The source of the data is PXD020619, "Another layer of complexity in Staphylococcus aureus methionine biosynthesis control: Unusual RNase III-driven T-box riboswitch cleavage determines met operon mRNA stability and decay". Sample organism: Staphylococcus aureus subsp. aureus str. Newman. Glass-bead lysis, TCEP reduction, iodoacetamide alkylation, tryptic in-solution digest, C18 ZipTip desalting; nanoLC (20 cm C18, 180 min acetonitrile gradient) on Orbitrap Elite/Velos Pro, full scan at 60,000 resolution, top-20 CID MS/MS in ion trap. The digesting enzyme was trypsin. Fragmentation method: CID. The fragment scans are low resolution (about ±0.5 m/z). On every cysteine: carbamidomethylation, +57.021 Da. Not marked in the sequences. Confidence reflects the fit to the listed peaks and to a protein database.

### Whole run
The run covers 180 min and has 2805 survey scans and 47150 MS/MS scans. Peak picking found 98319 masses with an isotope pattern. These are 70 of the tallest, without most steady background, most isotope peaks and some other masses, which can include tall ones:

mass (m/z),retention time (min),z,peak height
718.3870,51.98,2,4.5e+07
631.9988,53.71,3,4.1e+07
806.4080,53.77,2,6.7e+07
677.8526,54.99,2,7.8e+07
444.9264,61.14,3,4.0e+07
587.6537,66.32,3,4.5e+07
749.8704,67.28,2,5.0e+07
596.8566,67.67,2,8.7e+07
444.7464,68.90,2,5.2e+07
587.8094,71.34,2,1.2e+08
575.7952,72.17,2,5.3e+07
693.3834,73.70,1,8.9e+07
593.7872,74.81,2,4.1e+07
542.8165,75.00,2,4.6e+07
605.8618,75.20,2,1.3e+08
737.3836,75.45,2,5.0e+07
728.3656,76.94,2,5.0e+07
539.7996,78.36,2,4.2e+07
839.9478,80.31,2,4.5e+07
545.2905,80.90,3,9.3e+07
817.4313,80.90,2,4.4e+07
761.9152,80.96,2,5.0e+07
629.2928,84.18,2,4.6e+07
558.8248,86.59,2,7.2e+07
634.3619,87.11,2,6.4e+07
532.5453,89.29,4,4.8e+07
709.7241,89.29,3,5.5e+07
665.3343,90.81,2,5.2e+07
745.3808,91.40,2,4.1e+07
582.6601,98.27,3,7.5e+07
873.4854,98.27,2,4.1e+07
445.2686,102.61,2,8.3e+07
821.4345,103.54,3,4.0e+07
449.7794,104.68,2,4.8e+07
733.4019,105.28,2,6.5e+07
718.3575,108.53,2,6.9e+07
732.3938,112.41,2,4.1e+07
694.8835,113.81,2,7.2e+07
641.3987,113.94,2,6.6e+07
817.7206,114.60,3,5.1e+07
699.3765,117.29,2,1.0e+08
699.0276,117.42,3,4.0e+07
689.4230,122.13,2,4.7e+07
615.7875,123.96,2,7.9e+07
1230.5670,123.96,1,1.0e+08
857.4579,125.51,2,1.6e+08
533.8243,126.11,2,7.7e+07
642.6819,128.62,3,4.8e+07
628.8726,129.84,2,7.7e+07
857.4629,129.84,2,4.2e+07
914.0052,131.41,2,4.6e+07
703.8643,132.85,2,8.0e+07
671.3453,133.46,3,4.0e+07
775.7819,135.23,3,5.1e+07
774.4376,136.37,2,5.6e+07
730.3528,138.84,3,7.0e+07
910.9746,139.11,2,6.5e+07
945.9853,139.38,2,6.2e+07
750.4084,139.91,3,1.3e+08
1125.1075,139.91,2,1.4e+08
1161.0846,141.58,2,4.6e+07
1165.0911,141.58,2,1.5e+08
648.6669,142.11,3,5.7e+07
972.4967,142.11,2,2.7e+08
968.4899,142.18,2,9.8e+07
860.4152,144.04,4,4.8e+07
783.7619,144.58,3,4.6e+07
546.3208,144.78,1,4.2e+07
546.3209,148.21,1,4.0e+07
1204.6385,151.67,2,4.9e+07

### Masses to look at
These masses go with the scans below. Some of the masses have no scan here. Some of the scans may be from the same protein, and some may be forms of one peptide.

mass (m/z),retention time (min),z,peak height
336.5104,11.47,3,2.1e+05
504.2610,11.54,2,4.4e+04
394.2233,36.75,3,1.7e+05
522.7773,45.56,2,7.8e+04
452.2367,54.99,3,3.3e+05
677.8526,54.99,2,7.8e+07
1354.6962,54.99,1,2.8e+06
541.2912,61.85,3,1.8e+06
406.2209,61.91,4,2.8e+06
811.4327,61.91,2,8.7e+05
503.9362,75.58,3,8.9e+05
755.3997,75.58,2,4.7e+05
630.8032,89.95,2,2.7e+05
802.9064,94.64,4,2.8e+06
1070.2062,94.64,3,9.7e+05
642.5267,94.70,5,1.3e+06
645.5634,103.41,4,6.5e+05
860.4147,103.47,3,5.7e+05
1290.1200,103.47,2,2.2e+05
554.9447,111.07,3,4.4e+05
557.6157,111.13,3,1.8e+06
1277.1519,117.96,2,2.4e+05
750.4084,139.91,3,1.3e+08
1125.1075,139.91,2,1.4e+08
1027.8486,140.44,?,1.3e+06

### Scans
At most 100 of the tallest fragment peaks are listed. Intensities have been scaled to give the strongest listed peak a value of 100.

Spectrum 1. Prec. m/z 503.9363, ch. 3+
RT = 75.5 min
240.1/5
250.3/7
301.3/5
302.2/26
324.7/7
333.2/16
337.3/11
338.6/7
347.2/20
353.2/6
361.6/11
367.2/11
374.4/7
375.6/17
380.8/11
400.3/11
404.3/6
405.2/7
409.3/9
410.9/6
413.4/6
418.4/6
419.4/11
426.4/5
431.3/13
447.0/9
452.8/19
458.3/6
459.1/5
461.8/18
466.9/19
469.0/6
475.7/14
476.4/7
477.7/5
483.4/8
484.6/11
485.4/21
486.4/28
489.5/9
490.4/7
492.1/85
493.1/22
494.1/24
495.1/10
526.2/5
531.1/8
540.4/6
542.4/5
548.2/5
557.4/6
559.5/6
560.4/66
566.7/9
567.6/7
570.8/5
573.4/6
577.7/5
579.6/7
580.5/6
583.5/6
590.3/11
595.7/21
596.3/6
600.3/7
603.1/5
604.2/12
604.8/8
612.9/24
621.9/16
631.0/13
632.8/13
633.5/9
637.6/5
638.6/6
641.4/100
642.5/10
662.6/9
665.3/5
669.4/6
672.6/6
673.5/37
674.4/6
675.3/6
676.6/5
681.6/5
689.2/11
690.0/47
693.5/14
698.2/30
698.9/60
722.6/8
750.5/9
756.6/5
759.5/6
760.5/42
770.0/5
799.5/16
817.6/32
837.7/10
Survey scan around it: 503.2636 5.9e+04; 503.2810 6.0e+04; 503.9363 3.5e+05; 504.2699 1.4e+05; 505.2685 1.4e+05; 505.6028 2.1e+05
Fragment assignments: b(2) (250.3); y(2) (302.2); y(6)++ (380.8); y(7)++ (409.3); b(7)++ (419.4); y(3) (431.3); b(9)++ (540.4); y(4) (560.4); b(10)++ (604.8); y(10)++ (631.0); y(5) (673.5); y(5) iso1 (674.4); y(11)-H2O++ (690.0); b(5) (693.5); y(11)++ (698.9); b(6) (750.5); y(6) (760.5); y(7) (817.6)
First choice: IK[+8.0142]EQWGSLEEFK[+8.0142] (prob. 0.99)
Source protein: Superoxide dismutase [Mn/Fe] 1 (sodA, P0A0J1)

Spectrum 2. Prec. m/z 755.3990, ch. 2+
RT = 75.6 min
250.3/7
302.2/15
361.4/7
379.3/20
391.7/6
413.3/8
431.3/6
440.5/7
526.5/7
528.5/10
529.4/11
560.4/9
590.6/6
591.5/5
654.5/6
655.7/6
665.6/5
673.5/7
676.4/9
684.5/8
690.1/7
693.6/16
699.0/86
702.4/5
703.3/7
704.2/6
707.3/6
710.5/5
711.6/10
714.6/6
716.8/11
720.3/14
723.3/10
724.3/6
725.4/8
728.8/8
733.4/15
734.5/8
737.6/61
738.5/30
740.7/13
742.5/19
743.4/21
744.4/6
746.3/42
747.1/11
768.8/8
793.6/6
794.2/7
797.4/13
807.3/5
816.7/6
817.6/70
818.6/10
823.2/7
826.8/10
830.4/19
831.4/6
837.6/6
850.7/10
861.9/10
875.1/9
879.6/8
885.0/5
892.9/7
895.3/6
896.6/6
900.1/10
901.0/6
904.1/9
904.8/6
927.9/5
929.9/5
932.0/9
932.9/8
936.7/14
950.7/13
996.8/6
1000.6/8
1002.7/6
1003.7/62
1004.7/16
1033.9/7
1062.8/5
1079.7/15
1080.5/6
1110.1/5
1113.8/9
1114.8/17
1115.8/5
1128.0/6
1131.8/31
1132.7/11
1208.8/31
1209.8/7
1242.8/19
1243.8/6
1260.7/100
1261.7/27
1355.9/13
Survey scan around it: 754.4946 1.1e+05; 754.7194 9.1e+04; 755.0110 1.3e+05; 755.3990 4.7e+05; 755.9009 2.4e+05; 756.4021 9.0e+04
Same neutral mass as scan 1, in a different charge state and at about the same time. The peaks in common include that scan's b(2), b(5), y(2), y(3), y(4), y(5), y(7) and y(11)++.
Fragment assignments: b(2) (250.3); y(2) (302.2); b(3)-H2O (361.4); b(3) (379.3); y(3)-H2O (413.3); y(3) (431.3); y(4) (560.4); a(5) (665.6); y(5) (673.5); b(5)-NH3 (676.4); b(5) (693.6); y(11)++ (699.0); y(6)-H2O (742.5); y(6)-NH3 (743.4); y(6)-NH3 iso1 (744.4); precursor-H2O++ (746.3); y(7) (817.6); y(7) iso1 (818.6); b(7) (837.6); b(8) (950.7); y(8) (1003.7); y(8) iso1 (1004.7); b(9) (1079.7); b(9) iso1 (1080.5); y(9)-NH3 (1114.8); y(9)-NH3 iso1 (1115.8); y(9) (1131.8); y(9) iso1 (1132.7); b(10) (1208.8); b(10) iso1 (1209.8); y(10)-H2O (1242.8); y(10) (1260.7); y(10) iso1 (1261.7); b(11) (1355.9)
First choice: IK[+8.0142]EQWGSLEEFK[+8.0142] (prob. 0.99)
Source protein: Superoxide dismutase [Mn/Fe] 1 (sodA, P0A0J1)

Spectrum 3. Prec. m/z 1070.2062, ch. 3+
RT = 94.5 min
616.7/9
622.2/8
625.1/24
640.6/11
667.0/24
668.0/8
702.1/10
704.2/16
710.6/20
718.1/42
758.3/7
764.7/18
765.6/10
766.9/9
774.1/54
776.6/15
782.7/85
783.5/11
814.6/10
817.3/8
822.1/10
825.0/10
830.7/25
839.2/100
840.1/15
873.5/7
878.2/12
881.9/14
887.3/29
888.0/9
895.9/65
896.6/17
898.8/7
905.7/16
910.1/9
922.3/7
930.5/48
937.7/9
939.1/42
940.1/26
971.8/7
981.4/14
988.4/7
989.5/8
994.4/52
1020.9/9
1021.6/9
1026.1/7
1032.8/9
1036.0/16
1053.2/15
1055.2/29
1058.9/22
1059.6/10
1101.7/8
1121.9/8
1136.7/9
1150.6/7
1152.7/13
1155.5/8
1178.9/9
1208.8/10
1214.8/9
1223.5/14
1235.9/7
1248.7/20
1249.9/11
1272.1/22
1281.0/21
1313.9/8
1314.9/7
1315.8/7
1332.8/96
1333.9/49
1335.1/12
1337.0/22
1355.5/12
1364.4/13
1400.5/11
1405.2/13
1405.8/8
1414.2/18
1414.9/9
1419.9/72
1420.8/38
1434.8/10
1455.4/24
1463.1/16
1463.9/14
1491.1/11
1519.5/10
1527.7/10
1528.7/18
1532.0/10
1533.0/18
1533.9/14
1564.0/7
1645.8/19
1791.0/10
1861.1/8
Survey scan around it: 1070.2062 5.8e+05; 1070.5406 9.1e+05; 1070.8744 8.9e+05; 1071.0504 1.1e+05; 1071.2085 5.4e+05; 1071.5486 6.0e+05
Fragment assignments: b(12)++ (625.1); y(6) (640.6); y(12)++ (667.0); y(13)++ (710.6); b(13)++ (718.1); y(14)++ (766.9); y(7) (776.6); b(14)++ (782.7); b(15)++ (839.2); a(9) (873.5); b(16)++ (895.9); y(8) (905.7); b(25)+++ (910.1); b(17)++ (939.1); y(17)++ (981.4); b(10) (988.4); y(27)+++ (994.4); b(11) (1101.7); y(10) (1121.9); b(21)++ (1152.7); y(21)++ (1223.5); y(11) (1235.9); b(12) (1248.7); b(24)++ (1313.9); y(12) (1332.8); y(12) iso1 (1333.9); y(23)++ (1337.0); b(25)++ (1364.4); b(26)++ (1414.2); y(13) (1419.9); y(13) iso1 (1420.8); b(13) (1434.8); y(27)++ (1491.1); y(14) (1533.0); y(14) iso1 (1533.9); b(14) (1564.0)
First choice: NNGGGHLNHSLFWELLSPNSEEK[+8.0142]GTVVEK[+8.0142] (prob. 0.99)
Source protein: Superoxide dismutase [Mn/Fe] 1 (sodA, P0A0J1)

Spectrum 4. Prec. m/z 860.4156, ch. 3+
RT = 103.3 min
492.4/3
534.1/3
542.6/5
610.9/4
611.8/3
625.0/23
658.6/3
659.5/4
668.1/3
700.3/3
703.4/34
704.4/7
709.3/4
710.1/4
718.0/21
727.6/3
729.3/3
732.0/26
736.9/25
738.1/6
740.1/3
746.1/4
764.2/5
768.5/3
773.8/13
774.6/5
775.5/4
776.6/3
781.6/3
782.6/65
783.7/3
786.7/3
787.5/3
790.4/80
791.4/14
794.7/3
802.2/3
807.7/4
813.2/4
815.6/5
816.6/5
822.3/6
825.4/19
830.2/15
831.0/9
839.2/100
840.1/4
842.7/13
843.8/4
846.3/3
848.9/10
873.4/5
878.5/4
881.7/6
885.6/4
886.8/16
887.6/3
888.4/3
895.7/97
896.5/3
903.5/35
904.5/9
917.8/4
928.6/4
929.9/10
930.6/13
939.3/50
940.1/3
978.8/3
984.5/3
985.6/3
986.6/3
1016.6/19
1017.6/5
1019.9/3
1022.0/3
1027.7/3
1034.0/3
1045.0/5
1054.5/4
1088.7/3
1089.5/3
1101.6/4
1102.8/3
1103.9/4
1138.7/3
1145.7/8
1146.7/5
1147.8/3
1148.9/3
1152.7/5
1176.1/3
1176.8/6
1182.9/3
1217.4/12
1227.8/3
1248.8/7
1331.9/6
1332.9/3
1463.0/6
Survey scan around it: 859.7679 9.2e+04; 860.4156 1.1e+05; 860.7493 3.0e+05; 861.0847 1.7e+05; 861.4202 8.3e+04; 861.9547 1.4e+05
Relative to scan 3, this peptide measures about 629.37 Da lighter. Shared peaks include scan 3's b(11), b(12), b(12)++, b(13)++, b(14)++, b(15)++, b(16)++ and b(17)++. Shifted by that mass: scan 3's y(10) to 492.4 (y(4) here), y(12) to 703.4 (y(6) here), y(13) to 790.4 (y(7) here), y(14) to 903.5 (y(8) here).
Fragment assignments: y(4) (492.4); b(12)++ (625.0); y(6) (703.4); y(6) iso1 (704.4); b(13)++ (718.0); b(14)-H2O++ or b(14)-NH3++ (773.8); b(14)++ (782.6); y(7) (790.4); y(7) iso1 (791.4); b(15)-H2O++ (830.2); b(15)++ (839.2); b(16)-H2O++ (886.8); b(16)++ (895.7); y(8) (903.5); y(8) iso1 (904.5); b(17)++ (939.3); y(9) (1016.6); y(9) iso1 (1017.6); b(11) (1101.6); b(11) iso1 (1102.8); y(10) (1145.7); y(10) iso1 (1146.7); b(22)++ (1217.4); b(12) (1248.8)
First choice: NNGGGHLNHSLFWELLSPNSEEK (prob. 0.99)
Source protein: Superoxide dismutase [Mn/Fe] 1 (sodA, P0A0J1)

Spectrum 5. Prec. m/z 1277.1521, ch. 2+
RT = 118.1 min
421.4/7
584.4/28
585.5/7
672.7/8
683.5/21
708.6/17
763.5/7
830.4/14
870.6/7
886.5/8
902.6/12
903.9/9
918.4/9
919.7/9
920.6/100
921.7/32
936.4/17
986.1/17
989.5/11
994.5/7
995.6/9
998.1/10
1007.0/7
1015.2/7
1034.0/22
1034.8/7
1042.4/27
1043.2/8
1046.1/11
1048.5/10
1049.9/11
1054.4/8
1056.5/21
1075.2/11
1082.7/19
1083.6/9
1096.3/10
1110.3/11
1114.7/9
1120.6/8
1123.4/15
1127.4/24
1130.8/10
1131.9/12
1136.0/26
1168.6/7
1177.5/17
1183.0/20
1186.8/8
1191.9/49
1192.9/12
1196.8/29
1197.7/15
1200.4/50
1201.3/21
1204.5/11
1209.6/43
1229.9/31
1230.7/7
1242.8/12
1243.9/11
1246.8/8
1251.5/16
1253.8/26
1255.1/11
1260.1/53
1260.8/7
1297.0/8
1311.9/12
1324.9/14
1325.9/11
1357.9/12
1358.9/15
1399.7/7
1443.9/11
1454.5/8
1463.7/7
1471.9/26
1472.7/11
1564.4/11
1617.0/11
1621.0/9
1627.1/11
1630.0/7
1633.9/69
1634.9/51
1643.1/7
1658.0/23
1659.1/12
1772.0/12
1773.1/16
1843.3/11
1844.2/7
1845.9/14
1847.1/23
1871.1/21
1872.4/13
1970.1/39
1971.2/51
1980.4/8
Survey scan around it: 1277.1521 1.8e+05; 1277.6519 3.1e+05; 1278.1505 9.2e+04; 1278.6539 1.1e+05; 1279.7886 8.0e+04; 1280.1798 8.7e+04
Fragment assignments: y(4) (584.4); y(4) iso1 (585.5); y(5) (683.5); b(5) (708.6); b(14)++ (886.5); b(7)-H2O (902.6); b(7) (920.6); b(7) iso1 (921.7); y(8) (1082.7); b(8) (1083.6); y(18)++ (1131.9); y(19)-H2O++ (1186.8); b(9) (1196.8); b(9) iso1 (1197.7); b(19)++ (1200.4); y(9) (1229.9); y(9) iso1 (1230.7); b(10) (1253.8); b(11) (1324.9); b(11) iso1 (1325.9); y(11) (1357.9); a(12) (1443.9); b(12) (1471.9); b(12) iso1 (1472.7); a(13) (1630.0); y(13) (1633.9); y(13) iso1 (1634.9); b(13) (1658.0); b(13) iso1 (1659.1); b(14) (1772.0); b(14) iso1 (1773.1); y(15) (1845.9); b(15) (1871.1); b(16) (1970.1); b(16) iso1 (1971.2)
First choice: YQNK[+8.0142]R[+10.0083]PDYIGAFWNVVNWEK[+8.0142] (prob. 0.99)
Source protein: Superoxide dismutase [Mn/Fe] 1 (sodA, P0A0J1)

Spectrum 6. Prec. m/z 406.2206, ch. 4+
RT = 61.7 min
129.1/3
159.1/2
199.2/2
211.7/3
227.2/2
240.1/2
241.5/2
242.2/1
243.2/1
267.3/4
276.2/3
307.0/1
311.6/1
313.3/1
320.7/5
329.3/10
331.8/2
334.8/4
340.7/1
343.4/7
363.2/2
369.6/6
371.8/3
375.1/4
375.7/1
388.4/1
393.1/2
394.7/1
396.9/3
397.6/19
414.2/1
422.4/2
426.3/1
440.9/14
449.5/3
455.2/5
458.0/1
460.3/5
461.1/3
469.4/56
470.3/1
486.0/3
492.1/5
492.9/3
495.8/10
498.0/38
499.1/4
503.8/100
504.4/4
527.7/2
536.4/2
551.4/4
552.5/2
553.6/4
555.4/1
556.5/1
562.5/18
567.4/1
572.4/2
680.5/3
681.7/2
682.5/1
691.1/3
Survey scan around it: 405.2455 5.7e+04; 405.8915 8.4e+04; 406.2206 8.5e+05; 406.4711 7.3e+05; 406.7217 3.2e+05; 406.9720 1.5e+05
Fragment assignments: b(6)++ (371.8); y(6)++ (397.6); y(7)++ (440.9); y(8)++ (469.4); y(12)+++ (503.8); b(9)++ (536.4); y(4) (551.4); y(4) iso1 (552.5); y(9)++ (562.5); y(5) (680.5); y(11)++ (691.1)
First choice: IKEQWGSLEEFKK (prob. 0.99)
Source protein: Superoxide dismutase [Mn/Fe] 1 (sodA, P0A0J1)

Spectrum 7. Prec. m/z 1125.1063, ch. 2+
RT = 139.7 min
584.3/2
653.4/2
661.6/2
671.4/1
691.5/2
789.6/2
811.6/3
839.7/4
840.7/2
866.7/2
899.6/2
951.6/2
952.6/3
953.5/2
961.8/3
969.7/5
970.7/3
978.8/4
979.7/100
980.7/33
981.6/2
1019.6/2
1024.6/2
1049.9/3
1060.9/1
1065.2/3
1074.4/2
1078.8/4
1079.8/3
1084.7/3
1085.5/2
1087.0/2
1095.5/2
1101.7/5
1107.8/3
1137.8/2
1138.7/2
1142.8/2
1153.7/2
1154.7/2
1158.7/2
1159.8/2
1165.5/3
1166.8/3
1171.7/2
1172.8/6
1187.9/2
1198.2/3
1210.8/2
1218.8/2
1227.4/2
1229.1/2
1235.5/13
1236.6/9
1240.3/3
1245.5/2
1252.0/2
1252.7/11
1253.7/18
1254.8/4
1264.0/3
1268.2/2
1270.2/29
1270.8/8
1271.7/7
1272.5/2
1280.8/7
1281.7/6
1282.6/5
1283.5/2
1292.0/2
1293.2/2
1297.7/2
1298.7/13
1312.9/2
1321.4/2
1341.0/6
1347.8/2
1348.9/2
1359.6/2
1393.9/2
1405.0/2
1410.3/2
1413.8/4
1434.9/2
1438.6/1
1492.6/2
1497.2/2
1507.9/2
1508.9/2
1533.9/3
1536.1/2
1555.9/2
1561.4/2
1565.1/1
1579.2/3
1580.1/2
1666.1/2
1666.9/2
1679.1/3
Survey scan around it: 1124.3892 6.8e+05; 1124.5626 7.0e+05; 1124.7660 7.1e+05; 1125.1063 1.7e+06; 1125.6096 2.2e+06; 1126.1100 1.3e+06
Fragment assignments: y(7) (811.6); b(9)-NH3 (952.6); b(9)-NH3 iso1 (953.5); b(9) (969.7); b(9) iso1 (970.7); y(9) (979.7); y(9) iso1 (980.7); y(10) (1078.8); y(10) iso1 (1079.8); b(10) (1084.7); b(10) iso1 (1085.5); b(11)-H2O (1153.7); b(11) (1171.7); b(12)-H2O (1252.7); b(12)-NH3 (1253.7); b(12)-NH3 iso1 (1254.8); b(12) (1270.8); b(12) iso1 (1271.7); y(12) (1280.8); y(12) iso1 (1281.7); y(14) (1507.9); y(14) iso1 (1508.9); b(16) (1666.1); b(16) iso1 (1666.9)
First choice: SIEEIVANLDSVPANIQTAVR[+10.0083] (prob. 0.99)
Source protein: Superoxide dismutase [Mn/Fe] 1 (sodA, P0A0J1)

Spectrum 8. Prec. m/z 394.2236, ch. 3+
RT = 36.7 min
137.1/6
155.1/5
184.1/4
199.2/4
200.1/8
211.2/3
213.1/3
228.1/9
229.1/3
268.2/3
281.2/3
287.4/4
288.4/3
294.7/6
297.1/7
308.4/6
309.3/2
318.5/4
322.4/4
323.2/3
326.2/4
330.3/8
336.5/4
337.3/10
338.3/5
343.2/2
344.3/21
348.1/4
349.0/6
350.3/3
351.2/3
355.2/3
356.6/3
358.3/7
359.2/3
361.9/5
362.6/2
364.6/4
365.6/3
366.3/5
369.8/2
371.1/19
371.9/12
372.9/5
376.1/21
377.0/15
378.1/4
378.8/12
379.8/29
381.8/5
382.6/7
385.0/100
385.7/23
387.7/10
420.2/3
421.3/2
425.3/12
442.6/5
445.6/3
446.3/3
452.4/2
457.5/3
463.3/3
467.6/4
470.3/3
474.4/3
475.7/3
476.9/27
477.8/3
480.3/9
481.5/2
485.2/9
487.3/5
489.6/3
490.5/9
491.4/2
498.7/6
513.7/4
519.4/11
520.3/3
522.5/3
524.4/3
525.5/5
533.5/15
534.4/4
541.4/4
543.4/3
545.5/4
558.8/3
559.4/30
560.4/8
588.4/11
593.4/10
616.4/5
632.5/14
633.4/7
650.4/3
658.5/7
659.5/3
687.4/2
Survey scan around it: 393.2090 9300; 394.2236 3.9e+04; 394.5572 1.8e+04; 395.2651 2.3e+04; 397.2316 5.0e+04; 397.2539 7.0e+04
Fragment assignments: y(1) (155.1); b(6)++ (378.8); y(4) (425.3); b(4) (480.3); b(4) iso1 (481.5); y(5) (588.4); b(5) (593.4)
First choice: K[+8.0142]VDELYQAAK[+8.0142] (prob. 0.55); something else (prob. 0.45)
Source protein: a variant or close relative of Superoxide dismutase [Mn/Fe] 1 (sodA, P0A0J1), if the peptide is right

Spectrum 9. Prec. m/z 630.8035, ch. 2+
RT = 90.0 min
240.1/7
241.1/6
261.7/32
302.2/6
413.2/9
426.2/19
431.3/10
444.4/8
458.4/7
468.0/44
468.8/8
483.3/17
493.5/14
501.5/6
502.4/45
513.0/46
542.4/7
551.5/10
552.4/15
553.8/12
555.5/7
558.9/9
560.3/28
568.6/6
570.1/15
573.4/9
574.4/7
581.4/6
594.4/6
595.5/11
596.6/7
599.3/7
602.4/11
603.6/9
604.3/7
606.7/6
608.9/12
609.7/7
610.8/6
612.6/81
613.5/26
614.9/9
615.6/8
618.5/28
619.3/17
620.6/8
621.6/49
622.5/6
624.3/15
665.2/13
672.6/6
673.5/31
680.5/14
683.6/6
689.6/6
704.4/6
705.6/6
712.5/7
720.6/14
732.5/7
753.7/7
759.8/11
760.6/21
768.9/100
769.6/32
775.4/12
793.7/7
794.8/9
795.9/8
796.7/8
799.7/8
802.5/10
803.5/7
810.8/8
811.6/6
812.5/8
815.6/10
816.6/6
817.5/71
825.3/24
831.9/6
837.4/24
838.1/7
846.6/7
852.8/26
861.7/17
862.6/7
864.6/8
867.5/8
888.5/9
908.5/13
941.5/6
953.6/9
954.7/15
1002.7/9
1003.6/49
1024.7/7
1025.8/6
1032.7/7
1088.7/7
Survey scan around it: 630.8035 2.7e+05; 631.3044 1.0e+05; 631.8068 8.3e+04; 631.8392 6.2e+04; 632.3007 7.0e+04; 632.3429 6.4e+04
Against scan 2, the neutral mass is about 249.19 Da lighter. Shared peaks include that scan's y(2), y(3), y(4), y(5), y(7) and y(8). Moved by the same mass: that scan's b(5) to 444.4 (b(3) here).
Fragment assignments: b(2)-H2O (240.1); y(2) (302.2); b(3)-H2O (426.2); y(3) (431.3); b(3) (444.4); b(4)-H2O (483.3); y(8)++ (502.4); y(4)-H2O (542.4); y(4) (560.3); precursor-H2O++ (621.6); y(5) (673.5); y(6) (760.6); a(7) (802.5); b(7)-H2O (812.5); y(7) (817.5); b(8)-H2O (941.5); y(8) (1003.6)
First choice: EQWGSLEEFK[+8.0142] (prob. 0.99)
Source protein: Superoxide dismutase [Mn/Fe] 1 (sodA, P0A0J1)

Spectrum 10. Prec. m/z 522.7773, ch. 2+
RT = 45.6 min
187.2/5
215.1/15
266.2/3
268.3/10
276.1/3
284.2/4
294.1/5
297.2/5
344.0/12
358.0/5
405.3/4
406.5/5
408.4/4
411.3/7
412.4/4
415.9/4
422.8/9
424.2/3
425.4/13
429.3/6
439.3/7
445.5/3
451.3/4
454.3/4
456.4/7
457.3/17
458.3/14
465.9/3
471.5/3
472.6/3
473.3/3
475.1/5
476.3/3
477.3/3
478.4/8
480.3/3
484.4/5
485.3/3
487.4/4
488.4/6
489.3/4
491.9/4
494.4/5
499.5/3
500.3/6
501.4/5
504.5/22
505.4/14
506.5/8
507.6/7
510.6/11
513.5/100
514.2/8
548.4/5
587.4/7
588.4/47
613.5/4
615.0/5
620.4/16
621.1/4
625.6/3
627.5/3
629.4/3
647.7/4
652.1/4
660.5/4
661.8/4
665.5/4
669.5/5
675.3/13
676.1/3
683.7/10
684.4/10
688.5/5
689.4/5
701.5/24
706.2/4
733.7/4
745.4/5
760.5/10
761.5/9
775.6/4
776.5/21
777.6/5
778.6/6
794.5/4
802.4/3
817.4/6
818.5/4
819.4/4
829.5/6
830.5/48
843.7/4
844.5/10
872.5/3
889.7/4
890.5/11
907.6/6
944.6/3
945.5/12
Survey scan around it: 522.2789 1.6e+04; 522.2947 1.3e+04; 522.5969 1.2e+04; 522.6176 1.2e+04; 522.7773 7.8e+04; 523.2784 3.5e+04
Fragment assignments: a(2) (187.2); b(2) (215.1); y(3) (297.2); y(4) (425.4); b(4)-H2O (439.3); b(4) (457.3); precursor-H2O++ (513.5); y(5) (588.4); b(5) (620.4); y(6)-NH3 (684.4); y(6) (701.5); b(7)-NH3 (802.4); y(7) (830.5); b(8)-H2O (872.5); b(8) (890.5); y(8) (945.5)
First choice: VDELYQAAK[+8.0142] (prob. 0.99)
Source protein: a variant or close relative of Superoxide dismutase [Mn/Fe] 1 (sodA, P0A0J1)

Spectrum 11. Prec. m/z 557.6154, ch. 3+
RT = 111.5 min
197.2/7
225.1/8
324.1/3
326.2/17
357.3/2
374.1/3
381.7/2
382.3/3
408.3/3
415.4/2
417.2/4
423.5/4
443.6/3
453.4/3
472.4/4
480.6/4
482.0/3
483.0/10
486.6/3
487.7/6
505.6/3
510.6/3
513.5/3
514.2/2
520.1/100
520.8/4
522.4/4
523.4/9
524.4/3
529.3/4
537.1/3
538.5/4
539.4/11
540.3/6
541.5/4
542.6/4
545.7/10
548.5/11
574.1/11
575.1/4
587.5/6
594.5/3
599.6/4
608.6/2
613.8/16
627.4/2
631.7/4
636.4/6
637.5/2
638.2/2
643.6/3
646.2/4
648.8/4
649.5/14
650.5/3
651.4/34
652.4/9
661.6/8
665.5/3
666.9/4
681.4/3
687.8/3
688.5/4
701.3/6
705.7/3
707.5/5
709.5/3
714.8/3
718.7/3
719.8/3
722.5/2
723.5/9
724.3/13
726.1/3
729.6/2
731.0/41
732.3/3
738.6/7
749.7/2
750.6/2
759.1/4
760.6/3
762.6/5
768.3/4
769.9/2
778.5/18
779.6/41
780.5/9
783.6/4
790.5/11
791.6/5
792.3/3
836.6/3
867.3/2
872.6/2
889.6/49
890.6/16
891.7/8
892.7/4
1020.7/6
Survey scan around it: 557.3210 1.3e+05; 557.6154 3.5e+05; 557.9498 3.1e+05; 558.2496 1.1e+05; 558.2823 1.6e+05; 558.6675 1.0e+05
Fragment assignments: y(5)++ (326.2); y(8)++ (483.0); y(13)+++ (520.1); y(10)++ (613.8); y(11)++ (649.5); y(5) (651.4); y(5) iso1 (652.4); b(6) (707.5); y(12)++ (731.0); b(7) (778.5); y(13)++ (779.6); b(9) (1020.7)
First choice: LPYAFDALEPHFDK[+8.0142] (prob. 0.99)
Source protein: Superoxide dismutase [Mn/Fe] 1 (sodA, P0A0J1)

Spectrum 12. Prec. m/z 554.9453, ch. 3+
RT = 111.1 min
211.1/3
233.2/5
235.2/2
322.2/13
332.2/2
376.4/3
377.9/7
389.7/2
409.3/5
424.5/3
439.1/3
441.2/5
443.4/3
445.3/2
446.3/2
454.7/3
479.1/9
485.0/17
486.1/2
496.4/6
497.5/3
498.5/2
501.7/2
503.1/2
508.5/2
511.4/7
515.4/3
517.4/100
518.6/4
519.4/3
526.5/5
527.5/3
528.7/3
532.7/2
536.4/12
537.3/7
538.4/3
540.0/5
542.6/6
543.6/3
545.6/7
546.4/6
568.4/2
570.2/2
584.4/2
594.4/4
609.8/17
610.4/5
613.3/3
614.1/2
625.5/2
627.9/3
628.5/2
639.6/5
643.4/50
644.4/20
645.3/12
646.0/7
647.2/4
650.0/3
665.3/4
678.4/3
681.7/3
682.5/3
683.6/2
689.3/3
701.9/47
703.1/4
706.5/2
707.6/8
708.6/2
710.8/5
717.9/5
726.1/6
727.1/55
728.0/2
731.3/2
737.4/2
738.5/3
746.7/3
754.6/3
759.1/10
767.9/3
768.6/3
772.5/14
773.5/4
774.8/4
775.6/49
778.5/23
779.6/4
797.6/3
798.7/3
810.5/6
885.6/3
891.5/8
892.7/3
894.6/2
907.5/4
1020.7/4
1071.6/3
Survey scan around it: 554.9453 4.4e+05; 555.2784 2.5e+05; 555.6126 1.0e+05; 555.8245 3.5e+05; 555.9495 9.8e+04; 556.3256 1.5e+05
Against scan 11, this peptide measures about 8.01 Da lighter. Shared peaks include scan 11's b(7) and b(9). Moved by the same mass, divided by the ion's charge: scan 11's y(5) to 643.4, y(5)++ to 322.2, y(8)++ to 479.1, y(10)++ to 609.8, y(12)++ to 727.1.
Fragment assignments: y(5)++ (322.2); y(3) (409.3); b(4) (445.3); y(8)++ (479.1); y(12)+++ (485.0); y(13)+++ (517.4); y(9)++ (536.4); y(4) (546.4); y(10)++ (609.8); y(5) (643.4); y(5) iso1 (644.4); y(12)++ (727.1); b(13)++ (759.1); y(6) (772.5); y(6) iso1 (773.5); y(13)++ (775.6); b(7) (778.5); b(7) iso1 (779.6); y(7) (885.6); b(8) (891.5); b(9) (1020.7); y(9) (1071.6)
First choice: LPYAFDALEPHFDK (prob. 0.99)
Source protein: Superoxide dismutase [Mn/Fe] 1 (sodA, P0A0J1)

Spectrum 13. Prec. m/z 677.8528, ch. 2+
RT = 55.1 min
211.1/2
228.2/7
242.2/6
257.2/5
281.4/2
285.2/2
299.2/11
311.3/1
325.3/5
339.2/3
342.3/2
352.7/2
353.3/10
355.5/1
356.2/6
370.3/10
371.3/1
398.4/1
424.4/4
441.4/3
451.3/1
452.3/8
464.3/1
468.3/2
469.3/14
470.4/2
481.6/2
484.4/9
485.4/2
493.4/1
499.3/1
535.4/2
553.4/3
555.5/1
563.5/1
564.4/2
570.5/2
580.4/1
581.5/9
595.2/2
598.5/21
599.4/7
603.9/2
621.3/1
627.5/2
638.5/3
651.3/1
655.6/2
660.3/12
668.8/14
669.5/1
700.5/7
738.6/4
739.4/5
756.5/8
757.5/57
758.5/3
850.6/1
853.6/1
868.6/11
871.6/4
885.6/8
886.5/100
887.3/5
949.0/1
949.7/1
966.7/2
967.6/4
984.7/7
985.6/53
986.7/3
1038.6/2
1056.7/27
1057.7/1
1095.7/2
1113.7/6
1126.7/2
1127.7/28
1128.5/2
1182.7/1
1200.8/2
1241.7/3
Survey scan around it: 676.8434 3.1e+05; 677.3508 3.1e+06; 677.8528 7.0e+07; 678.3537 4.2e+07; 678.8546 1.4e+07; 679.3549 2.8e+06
Fragment assignments: b(2)-NH3 (211.1); b(2) (228.2); y(2) (242.2); b(3) (299.2); b(4)-NH3 or y(3)-H2O (353.3); b(4) (370.3); a(5) (441.4); b(5)-NH3 (452.3); b(5) (469.3); b(5) iso1 (470.4); y(4) (484.4); y(4) iso1 (485.4); y(11)++ (564.4); b(6)-NH3 or y(5)-H2O (581.5); b(6) (598.5); y(5) (599.4); a(7) (627.5); b(7)-NH3 (638.5); precursor-H2O++ (668.8); y(6) (700.5); b(8)-H2O (738.6); b(8) (756.5); y(7) (757.5); y(7) iso1 (758.5); y(8)-H2O (868.6); b(9) (871.6); y(8) (886.5); b(10)-H2O (966.7); b(10) (984.7); y(9) (985.6); y(9) iso1 (986.7); y(10)-H2O (1038.6); y(10) (1056.7); y(10) iso1 (1057.7); b(11) (1113.7); y(11) (1127.7); b(12) (1200.8); y(12) (1241.7)
First choice: LNAAVEGTDLESK[+8.0142] (prob. 0.99)
Source protein: Superoxide dismutase [Mn/Fe] 1 (sodA, P0A0J1)

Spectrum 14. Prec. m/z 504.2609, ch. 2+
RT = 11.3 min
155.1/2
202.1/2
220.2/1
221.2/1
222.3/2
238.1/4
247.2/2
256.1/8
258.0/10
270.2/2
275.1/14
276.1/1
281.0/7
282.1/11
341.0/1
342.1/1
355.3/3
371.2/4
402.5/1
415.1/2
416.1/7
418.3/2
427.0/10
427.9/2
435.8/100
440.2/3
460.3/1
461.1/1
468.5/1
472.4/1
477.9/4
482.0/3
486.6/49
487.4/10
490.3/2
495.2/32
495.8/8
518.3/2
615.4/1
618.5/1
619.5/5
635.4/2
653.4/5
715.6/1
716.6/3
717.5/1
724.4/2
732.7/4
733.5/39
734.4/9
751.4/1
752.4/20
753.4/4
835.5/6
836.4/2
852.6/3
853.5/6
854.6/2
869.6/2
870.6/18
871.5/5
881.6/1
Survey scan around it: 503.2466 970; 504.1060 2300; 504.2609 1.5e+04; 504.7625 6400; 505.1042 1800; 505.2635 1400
Fragment assignments: y(2) (256.1); b(2) (275.1); y(3) (355.3); b(3)-H2O (371.2); y(7)-H2O++ (427.0); y(7)++ (435.8); precursor-H2O++ (495.2); y(5) (619.5); b(5)-H2O (635.4); b(5) (653.4); y(6)-NH3 (716.6); y(6)-NH3 iso1 (717.5); y(6) (733.5); b(6) (752.4); b(6) iso1 (753.4); b(7)-H2O (835.5); y(7)-H2O (852.6); y(7) (870.6); y(7) iso1 (871.5)
First choice: HHNTYVTK[+8.0142] (prob. 0.99)
Source protein: Superoxide dismutase [Mn/Fe] 1 (sodA, P0A0J1) (or a close relative)

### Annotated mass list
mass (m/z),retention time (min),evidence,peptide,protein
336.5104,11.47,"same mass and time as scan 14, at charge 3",HHNTYVTK[+8.0142],sodA (or a close relative)
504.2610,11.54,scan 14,HHNTYVTK[+8.0142],sodA (or a close relative)
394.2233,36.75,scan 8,K[+8.0142]VDELYQAAK[+8.0142] (uncertain),"a variant or close relative of sodA, if the peptide is right"
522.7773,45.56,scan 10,VDELYQAAK[+8.0142],a variant or close relative of sodA
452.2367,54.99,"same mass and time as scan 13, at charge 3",LNAAVEGTDLESK[+8.0142],sodA
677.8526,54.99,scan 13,LNAAVEGTDLESK[+8.0142],sodA
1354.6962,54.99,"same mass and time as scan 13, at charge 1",LNAAVEGTDLESK[+8.0142],sodA
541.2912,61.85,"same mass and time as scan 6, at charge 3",IKEQWGSLEEFKK,sodA
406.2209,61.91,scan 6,IKEQWGSLEEFKK,sodA
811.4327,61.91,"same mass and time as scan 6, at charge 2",IKEQWGSLEEFKK,sodA
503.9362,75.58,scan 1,IK[+8.0142]EQWGSLEEFK[+8.0142],sodA
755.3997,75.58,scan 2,IK[+8.0142]EQWGSLEEFK[+8.0142],sodA
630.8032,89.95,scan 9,EQWGSLEEFK[+8.0142],sodA
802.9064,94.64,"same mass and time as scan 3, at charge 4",NNGGGHLNHSLFWELLSPNSEEK[+8.0142]GTVVEK[+8.0142],sodA
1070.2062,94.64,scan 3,NNGGGHLNHSLFWELLSPNSEEK[+8.0142]GTVVEK[+8.0142],sodA
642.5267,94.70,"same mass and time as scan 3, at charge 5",NNGGGHLNHSLFWELLSPNSEEK[+8.0142]GTVVEK[+8.0142],sodA
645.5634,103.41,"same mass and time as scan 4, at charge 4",NNGGGHLNHSLFWELLSPNSEEK,sodA
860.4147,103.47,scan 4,NNGGGHLNHSLFWELLSPNSEEK,sodA
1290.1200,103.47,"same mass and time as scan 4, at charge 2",NNGGGHLNHSLFWELLSPNSEEK,sodA
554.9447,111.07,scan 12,LPYAFDALEPHFDK,sodA
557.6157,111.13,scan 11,LPYAFDALEPHFDK[+8.0142],sodA
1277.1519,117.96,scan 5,YQNK[+8.0142]R[+10.0083]PDYIGAFWNVVNWEK[+8.0142],sodA
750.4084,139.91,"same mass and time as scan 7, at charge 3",SIEEIVANLDSVPANIQTAVR[+10.0083],sodA
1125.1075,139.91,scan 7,SIEEIVANLDSVPANIQTAVR[+10.0083],sodA
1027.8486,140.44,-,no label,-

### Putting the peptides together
- Scans 1, 2, 3, 4, 5, 6, 7, 9, 10, 11, 12, 13 and 14: 11 peptides of Superoxide dismutase [Mn/Fe] 1 (sodA, P0A0J1) or of its close relatives. Scan 8 may belong here too.